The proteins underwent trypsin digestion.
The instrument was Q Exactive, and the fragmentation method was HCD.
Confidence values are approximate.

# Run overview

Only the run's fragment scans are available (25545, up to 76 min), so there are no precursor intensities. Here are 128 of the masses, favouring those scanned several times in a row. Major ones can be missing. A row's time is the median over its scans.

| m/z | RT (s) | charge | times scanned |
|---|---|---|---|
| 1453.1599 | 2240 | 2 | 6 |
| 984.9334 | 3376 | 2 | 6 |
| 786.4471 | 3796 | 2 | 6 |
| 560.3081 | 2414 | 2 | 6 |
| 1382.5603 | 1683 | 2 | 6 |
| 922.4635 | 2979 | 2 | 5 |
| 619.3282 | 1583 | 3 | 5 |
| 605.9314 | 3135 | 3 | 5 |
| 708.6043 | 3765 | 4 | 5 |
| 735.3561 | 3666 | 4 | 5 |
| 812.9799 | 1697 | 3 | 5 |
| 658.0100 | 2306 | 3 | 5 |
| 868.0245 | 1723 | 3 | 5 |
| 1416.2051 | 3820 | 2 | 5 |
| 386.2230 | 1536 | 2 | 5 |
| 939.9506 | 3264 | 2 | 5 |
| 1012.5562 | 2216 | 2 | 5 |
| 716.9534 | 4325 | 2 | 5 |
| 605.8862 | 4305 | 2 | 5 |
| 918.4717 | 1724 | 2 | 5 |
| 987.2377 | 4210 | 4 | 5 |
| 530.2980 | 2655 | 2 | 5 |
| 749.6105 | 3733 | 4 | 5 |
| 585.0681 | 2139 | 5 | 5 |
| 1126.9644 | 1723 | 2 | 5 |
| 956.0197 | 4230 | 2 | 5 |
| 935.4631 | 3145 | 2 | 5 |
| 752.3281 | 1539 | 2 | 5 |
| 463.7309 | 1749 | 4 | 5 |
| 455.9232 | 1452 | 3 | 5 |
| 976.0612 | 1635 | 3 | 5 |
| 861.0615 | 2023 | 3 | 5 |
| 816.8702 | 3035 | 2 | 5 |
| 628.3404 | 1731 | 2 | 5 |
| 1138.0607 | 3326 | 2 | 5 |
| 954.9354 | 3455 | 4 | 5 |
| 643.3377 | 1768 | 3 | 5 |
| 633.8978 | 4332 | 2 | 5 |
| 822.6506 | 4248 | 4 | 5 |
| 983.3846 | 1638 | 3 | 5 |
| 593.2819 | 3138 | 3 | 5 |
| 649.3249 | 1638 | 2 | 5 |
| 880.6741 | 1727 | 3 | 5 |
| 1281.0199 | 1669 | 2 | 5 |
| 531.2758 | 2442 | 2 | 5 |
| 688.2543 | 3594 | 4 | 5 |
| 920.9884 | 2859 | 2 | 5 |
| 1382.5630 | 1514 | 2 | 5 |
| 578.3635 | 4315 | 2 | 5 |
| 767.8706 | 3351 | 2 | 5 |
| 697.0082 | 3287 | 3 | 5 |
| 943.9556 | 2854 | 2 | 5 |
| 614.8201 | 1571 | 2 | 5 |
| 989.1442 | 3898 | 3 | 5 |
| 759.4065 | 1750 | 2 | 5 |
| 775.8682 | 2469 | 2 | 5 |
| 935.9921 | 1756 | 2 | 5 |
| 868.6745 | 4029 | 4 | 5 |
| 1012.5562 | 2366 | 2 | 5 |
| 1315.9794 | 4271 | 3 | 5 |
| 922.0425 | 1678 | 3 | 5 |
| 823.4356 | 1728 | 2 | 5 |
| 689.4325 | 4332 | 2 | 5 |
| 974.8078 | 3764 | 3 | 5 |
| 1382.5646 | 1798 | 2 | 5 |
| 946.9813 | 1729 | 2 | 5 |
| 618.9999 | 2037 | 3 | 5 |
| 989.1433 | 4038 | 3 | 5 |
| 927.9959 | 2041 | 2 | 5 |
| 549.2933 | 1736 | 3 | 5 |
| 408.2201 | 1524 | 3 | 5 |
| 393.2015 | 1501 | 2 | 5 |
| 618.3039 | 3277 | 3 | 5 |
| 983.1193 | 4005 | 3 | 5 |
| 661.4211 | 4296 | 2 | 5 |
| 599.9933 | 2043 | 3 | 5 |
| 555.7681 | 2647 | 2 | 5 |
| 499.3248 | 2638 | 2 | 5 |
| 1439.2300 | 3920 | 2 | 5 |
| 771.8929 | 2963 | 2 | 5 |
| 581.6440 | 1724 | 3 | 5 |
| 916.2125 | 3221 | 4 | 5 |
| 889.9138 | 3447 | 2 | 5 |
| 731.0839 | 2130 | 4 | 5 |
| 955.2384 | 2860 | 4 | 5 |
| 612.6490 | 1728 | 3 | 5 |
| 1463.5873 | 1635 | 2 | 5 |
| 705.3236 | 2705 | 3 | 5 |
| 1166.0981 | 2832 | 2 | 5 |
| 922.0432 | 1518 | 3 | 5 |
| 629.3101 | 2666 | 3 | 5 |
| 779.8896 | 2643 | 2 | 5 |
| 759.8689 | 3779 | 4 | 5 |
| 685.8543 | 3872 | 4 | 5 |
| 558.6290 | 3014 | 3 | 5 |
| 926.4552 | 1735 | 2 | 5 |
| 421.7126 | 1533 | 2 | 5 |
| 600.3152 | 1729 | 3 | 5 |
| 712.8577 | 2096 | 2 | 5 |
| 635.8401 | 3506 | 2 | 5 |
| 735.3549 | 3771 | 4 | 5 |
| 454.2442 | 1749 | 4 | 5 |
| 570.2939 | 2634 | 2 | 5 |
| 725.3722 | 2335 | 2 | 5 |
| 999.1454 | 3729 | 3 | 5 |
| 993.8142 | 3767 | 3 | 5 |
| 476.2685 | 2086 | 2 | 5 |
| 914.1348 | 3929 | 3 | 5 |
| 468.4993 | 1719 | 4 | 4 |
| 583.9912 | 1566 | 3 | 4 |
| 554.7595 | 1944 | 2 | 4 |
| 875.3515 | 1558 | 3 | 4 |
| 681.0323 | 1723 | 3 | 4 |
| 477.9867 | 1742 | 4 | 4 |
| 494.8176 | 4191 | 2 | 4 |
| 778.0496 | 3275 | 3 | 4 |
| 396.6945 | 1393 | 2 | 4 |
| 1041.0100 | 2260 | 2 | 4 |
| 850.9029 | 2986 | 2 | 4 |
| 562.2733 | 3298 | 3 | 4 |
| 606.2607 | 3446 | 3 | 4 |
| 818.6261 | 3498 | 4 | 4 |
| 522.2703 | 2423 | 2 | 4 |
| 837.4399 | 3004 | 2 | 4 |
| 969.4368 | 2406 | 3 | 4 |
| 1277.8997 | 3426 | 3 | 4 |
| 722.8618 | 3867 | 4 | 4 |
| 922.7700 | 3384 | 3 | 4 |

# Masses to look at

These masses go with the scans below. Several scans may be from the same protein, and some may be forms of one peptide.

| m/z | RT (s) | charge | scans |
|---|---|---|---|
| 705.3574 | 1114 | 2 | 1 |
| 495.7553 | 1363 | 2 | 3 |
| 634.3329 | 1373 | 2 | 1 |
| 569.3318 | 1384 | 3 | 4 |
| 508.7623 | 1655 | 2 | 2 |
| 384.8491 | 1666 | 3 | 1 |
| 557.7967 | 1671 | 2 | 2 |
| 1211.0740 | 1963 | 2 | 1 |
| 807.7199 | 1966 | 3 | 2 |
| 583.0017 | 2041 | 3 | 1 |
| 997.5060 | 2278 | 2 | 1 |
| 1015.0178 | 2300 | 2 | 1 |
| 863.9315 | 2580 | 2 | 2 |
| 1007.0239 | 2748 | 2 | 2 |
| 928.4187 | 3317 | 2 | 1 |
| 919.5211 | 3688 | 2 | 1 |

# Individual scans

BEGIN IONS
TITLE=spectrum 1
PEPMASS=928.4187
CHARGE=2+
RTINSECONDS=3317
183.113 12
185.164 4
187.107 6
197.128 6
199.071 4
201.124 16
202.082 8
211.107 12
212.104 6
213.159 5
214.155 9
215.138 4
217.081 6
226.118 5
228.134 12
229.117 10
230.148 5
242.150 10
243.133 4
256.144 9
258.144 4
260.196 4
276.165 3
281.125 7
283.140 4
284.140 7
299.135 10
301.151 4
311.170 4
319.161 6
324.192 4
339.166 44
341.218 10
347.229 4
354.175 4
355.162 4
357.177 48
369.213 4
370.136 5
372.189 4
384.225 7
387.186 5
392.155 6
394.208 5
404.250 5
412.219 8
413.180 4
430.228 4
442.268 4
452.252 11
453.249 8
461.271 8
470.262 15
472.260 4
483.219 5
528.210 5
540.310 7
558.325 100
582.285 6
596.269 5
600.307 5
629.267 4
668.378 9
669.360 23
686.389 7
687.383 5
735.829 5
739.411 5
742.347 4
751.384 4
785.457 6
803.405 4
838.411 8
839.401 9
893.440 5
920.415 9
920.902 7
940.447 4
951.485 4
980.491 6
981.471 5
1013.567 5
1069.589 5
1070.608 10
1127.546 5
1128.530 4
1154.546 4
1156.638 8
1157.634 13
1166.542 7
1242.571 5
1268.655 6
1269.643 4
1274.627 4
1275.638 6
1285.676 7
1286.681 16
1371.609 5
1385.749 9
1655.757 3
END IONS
Fragment annotation:
ion	m/z
b2	202.082
b3-H2O	281.125
b3	299.135
y3-H2O	301.151
y3	319.161
y4-NH3	430.228
y8	893.440
y9	980.491
y10	1127.546
y11	1242.571
y12	1371.609
Assignment: SNPWEDFSGQFNKGDK
How sure: strong, 90%
Other contenders: -

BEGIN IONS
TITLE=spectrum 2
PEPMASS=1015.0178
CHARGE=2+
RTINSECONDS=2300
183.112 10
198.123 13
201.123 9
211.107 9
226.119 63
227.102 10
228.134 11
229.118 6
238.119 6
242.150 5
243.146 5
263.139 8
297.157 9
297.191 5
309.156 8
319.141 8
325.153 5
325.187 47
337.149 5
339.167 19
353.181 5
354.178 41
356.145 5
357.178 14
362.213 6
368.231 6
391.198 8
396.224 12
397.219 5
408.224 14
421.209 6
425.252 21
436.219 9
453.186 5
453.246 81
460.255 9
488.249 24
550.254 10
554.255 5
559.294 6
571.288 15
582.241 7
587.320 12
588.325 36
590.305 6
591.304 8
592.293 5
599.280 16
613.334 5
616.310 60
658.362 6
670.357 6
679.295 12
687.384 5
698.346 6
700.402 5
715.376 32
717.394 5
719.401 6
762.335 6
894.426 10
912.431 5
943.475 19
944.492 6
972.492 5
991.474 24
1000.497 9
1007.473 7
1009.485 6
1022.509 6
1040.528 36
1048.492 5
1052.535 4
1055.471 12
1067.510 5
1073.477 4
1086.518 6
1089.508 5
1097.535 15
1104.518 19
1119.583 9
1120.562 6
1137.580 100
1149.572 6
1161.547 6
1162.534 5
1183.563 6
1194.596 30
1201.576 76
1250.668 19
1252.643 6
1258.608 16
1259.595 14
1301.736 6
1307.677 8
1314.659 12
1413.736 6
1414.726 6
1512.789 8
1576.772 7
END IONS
Fragment annotation:
ion	m/z
a2	198.123
b2	226.119
internal PQV	325.187
b3-NH3	337.149
b3	354.178
internal PEE	356.145
internal QVY	391.198
internal PPPE	421.209
a4	425.252
b4-NH3	436.219
b4	453.246
internal PQVY	488.249
internal PPPEE	550.254
internal PPEEE	582.241
internal PQVYV	587.320
y10-H2O++	592.293
b5-NH3	599.280
b5	616.310
internal PPPEEE	679.295
a6	687.384
b6-NH3	698.346
internal PQVYVL	700.402
b6	715.376
y8-CH4SO	943.475
y8	1007.473
y9-CH4SO	1040.528
y9-H2O	1086.518
y9	1104.518
y10-CH4SO	1137.580
y10-H2O	1183.563
y10	1201.576
y11-CH4SO	1250.668
y11	1314.659
y12	1413.736
y13-CH4SO	1512.789
Assignment: (+57.02)-APQVYVLPPPEEEM(+15.99)TKK
How sure: weak, 55%
Other contenders: (+57.02)-APQVYVLPP(+15.99)PEEEMTKK (very weak, 5%)

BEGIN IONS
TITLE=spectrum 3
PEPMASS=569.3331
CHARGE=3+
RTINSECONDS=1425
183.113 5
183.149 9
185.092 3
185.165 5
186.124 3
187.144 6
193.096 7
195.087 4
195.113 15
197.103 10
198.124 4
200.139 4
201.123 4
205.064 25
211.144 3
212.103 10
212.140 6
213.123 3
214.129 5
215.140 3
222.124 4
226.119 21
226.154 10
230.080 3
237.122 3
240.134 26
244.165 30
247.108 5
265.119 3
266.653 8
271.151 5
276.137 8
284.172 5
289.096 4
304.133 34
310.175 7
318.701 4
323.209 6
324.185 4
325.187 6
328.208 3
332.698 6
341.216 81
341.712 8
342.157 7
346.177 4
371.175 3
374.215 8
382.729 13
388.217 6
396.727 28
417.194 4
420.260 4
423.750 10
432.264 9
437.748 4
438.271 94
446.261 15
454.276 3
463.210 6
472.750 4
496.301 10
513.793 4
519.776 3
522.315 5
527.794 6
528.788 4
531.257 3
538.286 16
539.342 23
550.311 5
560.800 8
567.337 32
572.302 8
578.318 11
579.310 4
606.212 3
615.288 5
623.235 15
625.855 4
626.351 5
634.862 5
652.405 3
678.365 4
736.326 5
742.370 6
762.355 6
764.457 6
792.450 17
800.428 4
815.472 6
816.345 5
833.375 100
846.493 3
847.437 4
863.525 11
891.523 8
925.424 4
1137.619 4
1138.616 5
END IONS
Fragment annotation:
ion	m/z
b2-NH3	197.103
b2	214.129
y2-H2O	226.154
y2	244.165
b5++	284.172
y3-H2O	323.209
b6-NH3++	324.185
internal PQV	325.187
b6++	332.698
y3	341.216
b7-NH3++	388.217
b7++	396.727
y4-H2O	420.260
b8-NH3++	437.748
y4	438.271
b8++	446.261
b4	496.301
b9++	527.794
a5	539.342
b5-NH3	550.311
b5	567.337
b10++	578.318
b11-H2O++	625.855
b11-NH3++	626.351
b11++	634.862
y6	652.405
a7	764.457
b7	792.450
y7	815.472
a8	863.525
b8	891.523
b10-H2O	1137.619
b10-NH3	1138.616
Assignment: GRPK(+57.02)APQVYTIPPPK
How sure: moderate, 65%
Other contenders: (+57.02)-GRPKAPQVYTIPPPK (very weak, 10%)

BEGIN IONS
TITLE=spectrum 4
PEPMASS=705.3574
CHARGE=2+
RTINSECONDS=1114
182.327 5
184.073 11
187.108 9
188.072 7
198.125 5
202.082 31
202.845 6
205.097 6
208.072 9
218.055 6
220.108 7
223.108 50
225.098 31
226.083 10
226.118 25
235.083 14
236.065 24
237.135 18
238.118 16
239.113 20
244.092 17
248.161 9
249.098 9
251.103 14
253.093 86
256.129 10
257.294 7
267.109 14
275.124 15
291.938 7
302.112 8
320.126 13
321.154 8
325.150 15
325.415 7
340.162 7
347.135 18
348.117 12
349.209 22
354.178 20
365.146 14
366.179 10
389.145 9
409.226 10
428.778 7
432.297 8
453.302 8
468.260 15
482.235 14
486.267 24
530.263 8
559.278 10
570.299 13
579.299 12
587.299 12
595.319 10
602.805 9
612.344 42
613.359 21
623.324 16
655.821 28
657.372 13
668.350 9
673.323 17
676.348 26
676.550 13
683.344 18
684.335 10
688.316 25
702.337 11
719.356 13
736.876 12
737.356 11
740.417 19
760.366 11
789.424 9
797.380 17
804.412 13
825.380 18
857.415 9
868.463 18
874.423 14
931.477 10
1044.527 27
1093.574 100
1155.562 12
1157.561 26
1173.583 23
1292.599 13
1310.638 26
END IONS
Fragment annotation:
ion	m/z
b2	237.135
y2	248.161
internal HTT	340.162
y3	349.209
b3	366.179
y4-H2O	468.260
y4	486.267
y10++	587.299
y5	623.324
y11++	655.821
y6-H2O	719.356
y6	737.356
y7-NH3	857.415
y7	874.423
y9	1044.527
y10-H2O	1155.562
y10	1173.583
y11-H2O	1292.599
y11	1310.638
Assignment: VHEGLHNHHTTK
How sure: very strong, 99%
Other contenders: -

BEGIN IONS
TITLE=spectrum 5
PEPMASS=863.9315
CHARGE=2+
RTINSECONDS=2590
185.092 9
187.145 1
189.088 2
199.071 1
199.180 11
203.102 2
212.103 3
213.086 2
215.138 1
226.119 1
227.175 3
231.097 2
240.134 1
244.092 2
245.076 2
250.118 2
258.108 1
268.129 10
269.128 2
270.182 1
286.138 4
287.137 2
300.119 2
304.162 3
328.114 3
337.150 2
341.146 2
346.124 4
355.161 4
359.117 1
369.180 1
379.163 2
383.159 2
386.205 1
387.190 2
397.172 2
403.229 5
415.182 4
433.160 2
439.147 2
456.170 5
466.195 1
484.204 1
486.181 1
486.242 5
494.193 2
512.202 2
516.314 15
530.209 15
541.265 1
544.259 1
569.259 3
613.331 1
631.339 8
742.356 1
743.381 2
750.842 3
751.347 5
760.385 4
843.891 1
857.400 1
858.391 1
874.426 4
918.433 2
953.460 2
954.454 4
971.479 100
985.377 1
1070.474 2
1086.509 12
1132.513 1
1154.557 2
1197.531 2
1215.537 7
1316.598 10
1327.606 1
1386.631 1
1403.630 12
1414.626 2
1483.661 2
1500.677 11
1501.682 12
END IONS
Fragment annotation:
ion	m/z
internal PS	185.092
internal ST	189.088
a2	199.180
internal TE-CO	203.102
internal PN	212.103
internal DP	213.086
b2	227.175
internal TE	231.097
internal NE	244.092
internal ED	245.076
internal PST-H2O	268.129
internal PST	286.138
y2-NH3	287.137
y2	304.162
internal TED-H2O	328.114
internal PNE	341.146
internal TED	346.124
internal NED	359.117
y3-NH3	386.205
y3	403.229
internal PSTE	415.182
internal EDPN	456.170
y8++	486.242
y4	516.314
internal PSTED	530.209
internal PNEDI	569.259
y5-H2O	613.331
y5	631.339
y13++	750.842
y6	760.385
y7-NH3	857.400
y7	874.426
y8-H2O	953.460
y8-NH3	954.454
y8	971.479
y9	1086.509
y10-H2O	1197.531
y10	1215.537
y11	1316.598
y12	1403.630
y13-NH3	1483.661
y13	1500.677
y13 isotope	1501.682
Assignment: IIPSTEDPNEDIVER
How sure: very strong, 99%
Other contenders: -

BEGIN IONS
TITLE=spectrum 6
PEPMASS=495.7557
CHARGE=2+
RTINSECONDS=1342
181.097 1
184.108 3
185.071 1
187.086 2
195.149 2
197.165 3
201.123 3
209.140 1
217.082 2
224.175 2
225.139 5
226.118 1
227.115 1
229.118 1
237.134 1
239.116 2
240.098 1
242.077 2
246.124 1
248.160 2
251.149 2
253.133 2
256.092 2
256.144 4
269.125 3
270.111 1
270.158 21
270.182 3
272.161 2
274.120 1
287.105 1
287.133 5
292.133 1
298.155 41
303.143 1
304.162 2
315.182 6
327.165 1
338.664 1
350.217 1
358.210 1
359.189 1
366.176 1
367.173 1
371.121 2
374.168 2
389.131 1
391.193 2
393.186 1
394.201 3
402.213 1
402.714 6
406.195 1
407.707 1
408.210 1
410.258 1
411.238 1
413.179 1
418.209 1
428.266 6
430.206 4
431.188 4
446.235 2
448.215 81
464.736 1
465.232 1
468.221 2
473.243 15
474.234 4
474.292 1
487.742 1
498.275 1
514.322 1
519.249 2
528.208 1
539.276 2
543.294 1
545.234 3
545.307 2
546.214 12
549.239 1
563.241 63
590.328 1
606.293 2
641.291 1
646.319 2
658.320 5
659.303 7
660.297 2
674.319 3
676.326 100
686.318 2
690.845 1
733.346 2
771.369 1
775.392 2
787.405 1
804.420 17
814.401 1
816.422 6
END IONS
Fragment annotation:
ion	m/z
internal ID-CO	201.123
internal SE	217.082
internal ID	229.118
y2-NH3	287.133
b2-NH3	298.155
y2	304.162
b2	315.182
y6++	338.664
y3-NH3	374.168
internal DGSE	389.131
y3	391.193
y7-NH3++	394.201
y7++	402.714
b3-H2O	410.258
b3-NH3	411.238
b3	428.266
y4-H2O	430.206
y4-NH3	431.188
y4	448.215
b4	543.294
y5-H2O	545.234
y5-NH3	546.214
y5	563.241
y6-H2O	658.320
y6-NH3	659.303
y6	676.326
y7	804.420
Assignment: WKIDGSER
How sure: very strong, 99%
Other contenders: -

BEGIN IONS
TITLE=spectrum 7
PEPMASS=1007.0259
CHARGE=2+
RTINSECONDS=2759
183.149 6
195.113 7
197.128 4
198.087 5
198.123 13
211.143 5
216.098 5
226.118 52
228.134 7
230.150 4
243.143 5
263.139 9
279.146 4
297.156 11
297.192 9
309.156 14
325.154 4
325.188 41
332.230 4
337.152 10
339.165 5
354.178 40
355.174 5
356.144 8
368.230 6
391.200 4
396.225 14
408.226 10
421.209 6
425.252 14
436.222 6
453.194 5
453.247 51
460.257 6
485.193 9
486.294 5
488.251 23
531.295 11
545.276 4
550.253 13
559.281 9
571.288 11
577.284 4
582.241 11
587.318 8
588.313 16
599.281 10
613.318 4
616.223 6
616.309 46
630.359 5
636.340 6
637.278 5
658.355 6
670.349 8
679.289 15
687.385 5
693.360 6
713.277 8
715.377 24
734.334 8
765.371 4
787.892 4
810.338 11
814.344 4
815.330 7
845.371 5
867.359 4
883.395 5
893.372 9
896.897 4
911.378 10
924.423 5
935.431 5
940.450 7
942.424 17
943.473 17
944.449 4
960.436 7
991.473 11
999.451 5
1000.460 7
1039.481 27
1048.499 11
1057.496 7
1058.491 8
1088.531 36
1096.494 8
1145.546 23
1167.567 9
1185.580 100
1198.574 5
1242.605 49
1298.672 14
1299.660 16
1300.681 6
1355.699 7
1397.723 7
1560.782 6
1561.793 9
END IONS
Fragment annotation:
ion	m/z
a2	198.123
b2	226.118
internal PQV	325.188
b3-NH3	337.152
b3	354.178
internal PEE	356.144
internal QVY	391.200
internal PPPE	421.209
a4	425.252
b4-NH3	436.222
internal PPEE	453.194
b4	453.247
internal PQVY	488.251
internal PPPEE	550.253
internal PPEEE	582.241
internal PQVYV	587.318
a5	588.313
b5-NH3	599.281
b5	616.309
y5	636.340
internal PPPEEE	679.289
a6	687.385
internal PPEEEM	713.277
b6	715.377
y6	765.371
y8	991.473
y9	1088.531
y10-H2O	1167.567
y10	1185.580
y11	1298.672
y12	1397.723
y13	1560.782
y13 isotope	1561.793
Assignment: (+57.02)-APQVYVLPPPEEEMTKK
How sure: moderate, 70%
Other contenders: -

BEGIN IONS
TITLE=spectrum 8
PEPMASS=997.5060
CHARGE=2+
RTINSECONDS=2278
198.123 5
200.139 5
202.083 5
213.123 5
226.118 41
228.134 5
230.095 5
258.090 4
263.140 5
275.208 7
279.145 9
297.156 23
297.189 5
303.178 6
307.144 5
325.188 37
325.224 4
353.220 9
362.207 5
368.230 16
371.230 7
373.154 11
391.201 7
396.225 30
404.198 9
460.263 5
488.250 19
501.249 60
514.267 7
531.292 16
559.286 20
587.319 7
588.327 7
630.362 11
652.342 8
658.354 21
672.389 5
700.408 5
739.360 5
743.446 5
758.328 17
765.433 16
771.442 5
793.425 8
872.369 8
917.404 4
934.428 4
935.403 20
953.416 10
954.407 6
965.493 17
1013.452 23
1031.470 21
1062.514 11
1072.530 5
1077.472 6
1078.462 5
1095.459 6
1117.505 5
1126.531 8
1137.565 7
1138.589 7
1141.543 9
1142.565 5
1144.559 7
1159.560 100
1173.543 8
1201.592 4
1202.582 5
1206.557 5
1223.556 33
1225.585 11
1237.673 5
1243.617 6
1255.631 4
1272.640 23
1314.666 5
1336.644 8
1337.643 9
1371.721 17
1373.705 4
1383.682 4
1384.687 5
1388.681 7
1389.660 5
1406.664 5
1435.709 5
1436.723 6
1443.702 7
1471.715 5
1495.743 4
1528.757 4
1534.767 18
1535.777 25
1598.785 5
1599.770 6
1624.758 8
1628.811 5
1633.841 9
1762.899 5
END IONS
Fragment annotation:
ion	m/z
y2	275.208
b3-H2O	279.145
b3	297.156
a4	368.230
b4	396.225
a5	531.292
b5	559.286
a6	630.362
y5	652.342
b6	658.354
a7	743.446
b7	771.442
y9-CH4SO	1062.514
y10-CH4SO	1159.560
y10	1223.556
y11-CH4SO	1272.640
y11	1336.644
y11 isotope	1337.643
y12-CH4SO	1371.721
y12	1435.709
y12 isotope	1436.723
b13	1471.715
y13	1598.785
y14-CH4SO	1633.841
Assignment: APQVYVLPPPEEEM(+15.99)TKK and a sodium ion in place of a proton (+21.982 Da), position not fixed by the fragments
How sure: strong, 85%
Other contenders: -

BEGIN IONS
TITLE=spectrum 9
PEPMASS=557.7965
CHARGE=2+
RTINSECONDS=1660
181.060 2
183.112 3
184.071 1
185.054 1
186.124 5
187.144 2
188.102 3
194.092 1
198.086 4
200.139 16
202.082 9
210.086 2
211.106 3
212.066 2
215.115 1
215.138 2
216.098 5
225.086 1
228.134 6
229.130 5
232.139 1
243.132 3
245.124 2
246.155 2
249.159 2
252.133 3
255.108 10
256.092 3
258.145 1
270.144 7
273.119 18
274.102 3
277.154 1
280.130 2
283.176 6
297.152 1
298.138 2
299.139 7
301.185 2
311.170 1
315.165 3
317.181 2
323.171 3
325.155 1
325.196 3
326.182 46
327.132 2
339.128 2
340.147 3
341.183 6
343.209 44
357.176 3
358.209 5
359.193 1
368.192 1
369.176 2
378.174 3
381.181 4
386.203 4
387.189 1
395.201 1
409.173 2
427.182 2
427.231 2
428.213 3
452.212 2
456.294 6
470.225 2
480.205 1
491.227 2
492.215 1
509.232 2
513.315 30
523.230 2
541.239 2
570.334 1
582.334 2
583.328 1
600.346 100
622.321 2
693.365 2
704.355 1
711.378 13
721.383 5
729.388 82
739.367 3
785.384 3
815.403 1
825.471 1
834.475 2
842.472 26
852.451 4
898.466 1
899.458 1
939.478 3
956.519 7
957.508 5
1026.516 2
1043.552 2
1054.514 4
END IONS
Fragment annotation:
ion	m/z
internal SN-H2O	184.071
internal NL-CO	200.139
internal SN	202.082
internal LE-CO	215.138
internal NL	228.134
y2-NH3	229.130
internal LE	243.132
a3	245.124
y2	246.155
b3-H2O	255.108
b3-NH3	256.092
internal SGI	258.145
b3	273.119
internal ESG	274.102
internal SNL	315.165
y3-H2O	325.196
y3-NH3	326.182
y3	343.209
internal NLE	357.176
a4	358.209
b4-H2O	368.192
b4-NH3	369.176
b4	386.203
internal LESG	387.189
y4	456.294
y5	513.315
y6-H2O	582.334
y6	600.346
y7-H2O	711.378
y7	729.388
y8	842.472
y9	956.519
y10-NH3	1026.516
y10	1043.552
Assignment: ASNLESGIPAR
How sure: very strong, 99%
Other contenders: -

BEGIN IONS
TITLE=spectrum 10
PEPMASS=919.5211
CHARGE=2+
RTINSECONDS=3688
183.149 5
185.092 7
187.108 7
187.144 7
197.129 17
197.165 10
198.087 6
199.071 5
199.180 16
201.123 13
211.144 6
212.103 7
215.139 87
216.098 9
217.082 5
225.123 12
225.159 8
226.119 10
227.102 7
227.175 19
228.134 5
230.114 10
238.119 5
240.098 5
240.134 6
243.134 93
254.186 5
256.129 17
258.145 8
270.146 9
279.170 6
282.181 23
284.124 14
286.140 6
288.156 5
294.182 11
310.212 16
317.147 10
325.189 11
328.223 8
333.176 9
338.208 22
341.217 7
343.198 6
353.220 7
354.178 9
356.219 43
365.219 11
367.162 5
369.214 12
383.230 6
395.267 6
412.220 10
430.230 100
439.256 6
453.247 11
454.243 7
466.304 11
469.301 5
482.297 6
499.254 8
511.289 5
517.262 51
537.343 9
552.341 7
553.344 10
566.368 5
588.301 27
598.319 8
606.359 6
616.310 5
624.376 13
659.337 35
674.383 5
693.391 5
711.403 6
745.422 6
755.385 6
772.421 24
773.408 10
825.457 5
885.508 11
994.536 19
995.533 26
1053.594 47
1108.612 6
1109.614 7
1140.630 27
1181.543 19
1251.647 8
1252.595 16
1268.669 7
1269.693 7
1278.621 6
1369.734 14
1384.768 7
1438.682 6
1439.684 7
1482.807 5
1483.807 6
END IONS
Fragment annotation:
ion	m/z
internal SP	185.092
internal QS-H2O	198.087
internal IL-CO	199.180
internal TQ-H2O	212.103
a2	215.139
internal QS	216.098
b2-H2O	225.123
internal IL	227.175
internal TQ	230.114
internal SPA-H2O	238.119
b2	243.134
internal SPA	256.129
y2-H2O	258.145
internal PAI	282.181
internal PGE	284.124
internal TQS	317.147
internal LTQ-H2O	325.189
a3	328.223
y3	333.176
b3-H2O	338.208
internal LTQ	343.198
b3	356.219
internal SPAI	369.214
internal PAII	395.267
y4-H2O	412.220
y4	430.230
internal PAIIA	466.304
b4	469.301
y5-H2O	499.254
y5	517.262
internal PAIIAA	537.343
b5-H2O	552.341
y6	588.301
y7	659.337
y8-NH3	755.385
y8	772.421
y9	885.508
y11	1053.594
y12	1140.630
y13-NH3	1251.647
y13	1268.669
y14	1369.734
y15	1482.807
y15 isotope	1483.807
Assignment: EILLTQSPAIIAASPGEK
How sure: very strong, 99%
Other contenders: -

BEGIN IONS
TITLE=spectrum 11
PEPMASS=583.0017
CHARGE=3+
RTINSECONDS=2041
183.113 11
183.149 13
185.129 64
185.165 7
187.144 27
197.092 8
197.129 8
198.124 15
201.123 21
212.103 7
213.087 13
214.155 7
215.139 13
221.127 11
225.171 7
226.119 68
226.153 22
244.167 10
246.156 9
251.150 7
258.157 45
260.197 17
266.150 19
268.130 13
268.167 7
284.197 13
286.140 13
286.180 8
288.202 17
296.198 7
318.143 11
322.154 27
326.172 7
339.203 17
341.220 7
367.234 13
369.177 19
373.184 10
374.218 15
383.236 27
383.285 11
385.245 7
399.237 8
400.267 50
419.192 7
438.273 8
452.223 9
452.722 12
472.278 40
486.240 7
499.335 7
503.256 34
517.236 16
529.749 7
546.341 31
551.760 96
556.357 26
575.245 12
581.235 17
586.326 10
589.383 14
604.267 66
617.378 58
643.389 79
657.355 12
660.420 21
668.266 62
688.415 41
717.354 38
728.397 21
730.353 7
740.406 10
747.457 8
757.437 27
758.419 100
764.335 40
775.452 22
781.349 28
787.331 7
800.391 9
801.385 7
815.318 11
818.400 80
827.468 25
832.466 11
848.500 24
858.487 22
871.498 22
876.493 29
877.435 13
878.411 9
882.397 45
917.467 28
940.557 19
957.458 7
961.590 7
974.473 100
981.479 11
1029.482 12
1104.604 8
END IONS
Fragment annotation:
ion	m/z
y3-NH3	383.236
y3	400.267
y4	499.335
b4	546.341
y5	556.357
a5	589.383
b5	617.378
y6	643.389
a6	660.420
b6	688.415
y7-H2O	740.406
a7	747.457
b7-H2O	757.437
y7	758.419
b7	775.452
a8	848.500
b8-H2O	858.487
y8	871.498
b8	876.493
b10	1104.604
Assignment: RLIYAASTLDSGVPKR
How sure: very strong, 99%
Other contenders: -

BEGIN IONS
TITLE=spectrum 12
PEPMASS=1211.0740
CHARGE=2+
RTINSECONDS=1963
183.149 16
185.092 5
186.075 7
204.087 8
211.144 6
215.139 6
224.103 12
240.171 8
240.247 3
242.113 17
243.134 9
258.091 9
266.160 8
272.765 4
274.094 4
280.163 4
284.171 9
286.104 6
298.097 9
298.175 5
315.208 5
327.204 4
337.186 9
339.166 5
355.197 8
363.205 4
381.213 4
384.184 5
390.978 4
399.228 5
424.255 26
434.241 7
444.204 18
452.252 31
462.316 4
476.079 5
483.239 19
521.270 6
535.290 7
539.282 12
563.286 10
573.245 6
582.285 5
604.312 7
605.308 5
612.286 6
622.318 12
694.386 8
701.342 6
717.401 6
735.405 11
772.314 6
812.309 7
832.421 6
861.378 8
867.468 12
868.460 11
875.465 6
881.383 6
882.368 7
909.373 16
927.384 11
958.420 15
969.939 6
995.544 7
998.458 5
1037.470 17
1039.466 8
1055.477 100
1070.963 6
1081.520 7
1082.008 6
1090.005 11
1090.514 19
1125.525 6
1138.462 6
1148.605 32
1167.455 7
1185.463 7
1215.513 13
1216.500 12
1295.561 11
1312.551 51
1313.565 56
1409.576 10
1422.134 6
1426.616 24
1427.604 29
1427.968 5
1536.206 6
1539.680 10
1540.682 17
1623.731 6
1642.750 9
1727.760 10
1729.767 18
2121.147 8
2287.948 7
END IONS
Fragment annotation:
ion	m/z
a2	215.139
internal PSG-H2O	224.103
internal PSG	242.113
b2	243.134
y2-H2O	266.160
y2	284.171
internal PIS	298.175
internal PSGP	339.166
internal SGPI	355.197
y3	444.204
internal PSGPI	452.252
internal PPC(+57.02)K	483.239
internal PSGPIS	539.282
b6-H2O	563.286
y4	573.245
internal PPC(+57.02)KE	612.286
b7	694.386
y5	701.342
internal PPC(+57.02)KEC(+57.02)	772.314
y6	861.378
y7	958.420
b10	995.544
y8-H2O	1037.470
y8	1055.477
y19++	1090.005
y19++ isotope	1090.514
y9	1215.513
y10	1312.551
y10 isotope	1313.565
y11-NH3	1409.576
y11	1426.616
y12	1539.680
y12 isotope	1540.682
y13-NH3	1623.731
y14	1727.760
Assignment: LEPSGPISTINPC(+57.02)PPC(+57.02)KEC(+57.02)HK
How sure: very strong, 99%
Other contenders: -

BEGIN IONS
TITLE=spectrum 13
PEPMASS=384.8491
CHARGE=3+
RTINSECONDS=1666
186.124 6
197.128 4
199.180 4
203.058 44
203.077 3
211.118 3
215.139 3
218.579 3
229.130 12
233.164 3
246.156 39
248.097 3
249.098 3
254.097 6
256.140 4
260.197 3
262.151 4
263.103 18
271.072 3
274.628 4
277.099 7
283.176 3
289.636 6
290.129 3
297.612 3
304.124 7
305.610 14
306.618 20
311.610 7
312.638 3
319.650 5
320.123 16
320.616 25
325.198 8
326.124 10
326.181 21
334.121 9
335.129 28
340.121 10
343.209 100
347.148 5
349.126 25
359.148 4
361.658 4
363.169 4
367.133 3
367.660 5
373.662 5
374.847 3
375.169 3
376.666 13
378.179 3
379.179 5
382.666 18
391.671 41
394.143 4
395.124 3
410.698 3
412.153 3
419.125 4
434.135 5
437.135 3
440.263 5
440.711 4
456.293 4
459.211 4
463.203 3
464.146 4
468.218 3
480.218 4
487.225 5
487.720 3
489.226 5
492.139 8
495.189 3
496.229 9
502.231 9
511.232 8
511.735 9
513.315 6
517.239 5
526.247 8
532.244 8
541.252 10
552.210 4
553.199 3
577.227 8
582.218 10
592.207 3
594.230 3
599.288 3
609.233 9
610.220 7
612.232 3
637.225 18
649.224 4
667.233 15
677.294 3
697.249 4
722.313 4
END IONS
Compared with scan 9, this peptide measures about 37.95 Da heavier. Recurring here: that scan's y2, y3, y4 and y5.
Fragment annotation:
ion	m/z
y2-NH3	229.130
y2	246.156
y3-H2O	325.198
y3-NH3	326.181
y3	343.209
y7-H2O++	375.169
internal NLE(+37.95)	395.124
y8++	440.711
y4	456.293
y9-NH3++	489.226
y5	513.315
y10-H2O++	532.244
y10++	541.252
b7	697.249
Assignment: ASNLESGIPAR plus a calcium ion in place of two protons (+37.947 Da), site not determined
How sure: strong, 90%
Other contenders: -

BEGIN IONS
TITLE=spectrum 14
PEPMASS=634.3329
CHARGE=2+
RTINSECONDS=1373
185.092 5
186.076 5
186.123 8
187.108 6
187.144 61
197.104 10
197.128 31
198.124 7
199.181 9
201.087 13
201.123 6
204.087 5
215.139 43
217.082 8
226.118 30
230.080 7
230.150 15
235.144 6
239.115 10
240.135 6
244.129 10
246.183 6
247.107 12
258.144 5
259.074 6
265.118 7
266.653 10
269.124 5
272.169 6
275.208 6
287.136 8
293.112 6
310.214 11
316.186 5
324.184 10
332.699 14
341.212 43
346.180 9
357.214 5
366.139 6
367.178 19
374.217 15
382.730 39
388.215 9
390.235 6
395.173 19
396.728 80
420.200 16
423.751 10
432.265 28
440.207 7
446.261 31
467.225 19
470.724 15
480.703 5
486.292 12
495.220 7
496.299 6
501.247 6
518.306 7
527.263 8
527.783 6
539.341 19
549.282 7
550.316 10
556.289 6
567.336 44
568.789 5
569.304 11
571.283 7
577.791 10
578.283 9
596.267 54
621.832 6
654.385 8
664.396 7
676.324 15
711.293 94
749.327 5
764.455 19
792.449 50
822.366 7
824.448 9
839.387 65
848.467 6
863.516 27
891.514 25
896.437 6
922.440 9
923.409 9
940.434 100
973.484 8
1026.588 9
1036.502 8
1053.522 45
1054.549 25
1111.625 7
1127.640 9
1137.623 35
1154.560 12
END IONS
Fragment annotation:
ion	m/z
a2	187.144
b2-H2O	197.128
b2	215.139
y2-NH3	287.136
b3-H2O	310.214
internal TLT	316.186
y6++	420.200
y3	467.225
y7++	470.724
y8++	527.263
y9-H2O++	568.789
y9++	577.791
y4	596.267
b6-H2O	654.385
y5	711.293
y6-NH3	822.366
y6	839.387
y7-NH3	923.409
y7	940.434
y8-NH3	1036.502
y8	1053.522
y9	1154.560
Assignment: LTLTKDEYER
How sure: very strong, 99%
Other contenders: -

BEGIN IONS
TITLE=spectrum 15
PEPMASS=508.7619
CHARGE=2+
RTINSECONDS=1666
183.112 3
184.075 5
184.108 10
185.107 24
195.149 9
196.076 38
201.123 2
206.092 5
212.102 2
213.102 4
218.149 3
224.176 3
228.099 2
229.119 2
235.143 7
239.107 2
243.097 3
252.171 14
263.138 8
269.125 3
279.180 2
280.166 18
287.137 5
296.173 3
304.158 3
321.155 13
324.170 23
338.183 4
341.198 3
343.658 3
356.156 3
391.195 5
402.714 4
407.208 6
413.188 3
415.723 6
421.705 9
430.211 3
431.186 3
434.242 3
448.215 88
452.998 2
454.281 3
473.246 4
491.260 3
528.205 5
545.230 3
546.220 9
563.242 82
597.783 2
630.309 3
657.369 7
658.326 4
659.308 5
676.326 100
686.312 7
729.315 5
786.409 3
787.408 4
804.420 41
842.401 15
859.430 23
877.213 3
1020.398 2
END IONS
Compared with scan 6, this peptide measures about 26.01 Da heavier. Recurring here: that scan's y2, y3, y4, y5, y6, y7 and y7++. Moved by the same mass: scan 6's b2 to 341.198, b3 to 454.281.
Fragment annotation:
ion	m/z
a1	185.107
internal ID-CO	201.123
b1	213.102
internal ID	229.119
y2-NH3	287.137
y2	304.158
b2-NH3	324.170
b2	341.198
y3	391.195
y7++	402.714
b7-NH3++	413.188
b7++	421.705
y4-NH3	431.186
y4	448.215
b3	454.281
y5-H2O	545.230
y5-NH3	546.220
y5	563.242
y6	676.326
y7-H2O	786.409
y7	804.420
b7	842.401
Assignment: (+26.02)-WKIDGSER
How sure: moderate, 80%
Other contenders: -

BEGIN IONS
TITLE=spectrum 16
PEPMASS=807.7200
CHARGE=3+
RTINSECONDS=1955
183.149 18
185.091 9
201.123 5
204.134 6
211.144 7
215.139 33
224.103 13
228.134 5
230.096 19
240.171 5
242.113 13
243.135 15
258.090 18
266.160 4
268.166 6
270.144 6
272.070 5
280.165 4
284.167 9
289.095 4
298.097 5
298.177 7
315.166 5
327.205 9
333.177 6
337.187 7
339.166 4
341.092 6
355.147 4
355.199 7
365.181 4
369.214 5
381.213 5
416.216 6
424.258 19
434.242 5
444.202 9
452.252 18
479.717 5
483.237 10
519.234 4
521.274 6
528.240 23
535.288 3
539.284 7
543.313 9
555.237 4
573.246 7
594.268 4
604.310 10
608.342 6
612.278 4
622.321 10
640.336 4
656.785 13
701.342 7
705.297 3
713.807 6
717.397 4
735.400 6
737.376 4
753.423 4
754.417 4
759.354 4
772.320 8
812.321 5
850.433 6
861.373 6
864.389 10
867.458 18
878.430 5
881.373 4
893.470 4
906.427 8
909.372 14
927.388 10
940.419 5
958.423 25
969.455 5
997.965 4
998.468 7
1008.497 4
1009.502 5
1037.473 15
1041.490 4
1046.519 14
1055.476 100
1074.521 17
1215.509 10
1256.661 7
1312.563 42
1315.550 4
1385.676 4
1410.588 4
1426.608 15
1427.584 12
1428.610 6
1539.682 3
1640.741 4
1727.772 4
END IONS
The same neutral mass as scan 12, in a different charge state and at about the same time. Shared peaks include scan 12's y6, y7, y8, y9, y10, y11, y12 and y14.
Fragment annotation:
ion	m/z
internal PI-CO	183.149
internal PS	185.091
internal IS	201.123
internal PI	211.144
a2	215.139
internal PSG-H2O	224.103
internal IN	228.134
internal PC(+57.02)-CO	230.096
internal PSG	242.113
b2	243.135
internal PC(+57.02)	258.090
y2-H2O	266.160
internal GPI	268.166
internal PIS-H2O	280.165
internal C(+57.02)H	298.097
internal PIS	298.177
internal PSGP	339.166
internal PC(+57.02)P	355.147
internal SGPI	355.199
internal STIN	416.216
y3	444.202
internal PSGPI	452.252
y7++	479.717
internal PPC(+57.02)K	483.237
y8-H2O++	519.234
y8++	528.240
internal PSGPIS	539.284
y4-H2O	555.237
y4	573.246
internal PPC(+57.02)KE	612.278
y10++	656.785
y5	701.342
y11-NH3++	705.297
y11++	713.807
internal PC(+57.02)KEC(+57.02)H	812.321
y6	861.373
y14++	864.389
y7-H2O	940.419
y7	958.423
y16++	969.455
y17++	997.965
y17++ isotope	998.468
y8-H2O	1037.473
y18++	1041.490
y8	1055.476
y9	1215.509
y10	1312.563
y11	1426.608
y12	1539.682
y13	1640.741
y14	1727.772
Assignment: LEPSGPISTINPC(+57.02)PPC(+57.02)KEC(+57.02)HK
How sure: very strong, 99%
Other contenders: -

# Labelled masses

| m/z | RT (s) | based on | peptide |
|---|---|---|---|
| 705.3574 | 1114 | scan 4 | VHEGLHNHHTTK |
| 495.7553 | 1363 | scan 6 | WKIDGSER |
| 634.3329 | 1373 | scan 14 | LTLTKDEYER |
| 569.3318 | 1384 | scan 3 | GRPK(+57.02)APQVYTIPPPK (uncertain) |
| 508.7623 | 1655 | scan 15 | (+26.02)-WKIDGSER (uncertain) |
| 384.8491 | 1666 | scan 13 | ASNLESGIPAR with a calcium ion in place of two protons (+37.947 Da); the site is not settled |
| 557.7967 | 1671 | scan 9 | ASNLESGIPAR |
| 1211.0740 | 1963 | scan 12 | LEPSGPISTINPC(+57.02)PPC(+57.02)KEC(+57.02)HK |
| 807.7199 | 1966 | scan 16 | LEPSGPISTINPC(+57.02)PPC(+57.02)KEC(+57.02)HK |
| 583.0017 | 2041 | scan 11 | RLIYAASTLDSGVPKR |
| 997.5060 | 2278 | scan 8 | APQVYVLPPPEEEM(+15.99)TKK + a sodium ion in place of a proton (+21.982 Da) (site open) |
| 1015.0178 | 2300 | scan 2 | (+57.02)-APQVYVLPPPEEEM(+15.99)TKK (uncertain) |
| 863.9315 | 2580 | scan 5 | IIPSTEDPNEDIVER |
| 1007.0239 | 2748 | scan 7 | (+57.02)-APQVYVLPPPEEEMTKK (uncertain) |
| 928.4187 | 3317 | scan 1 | SNPWEDFSGQFNKGDK |
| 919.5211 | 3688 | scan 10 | EILLTQSPAIIAASPGEK |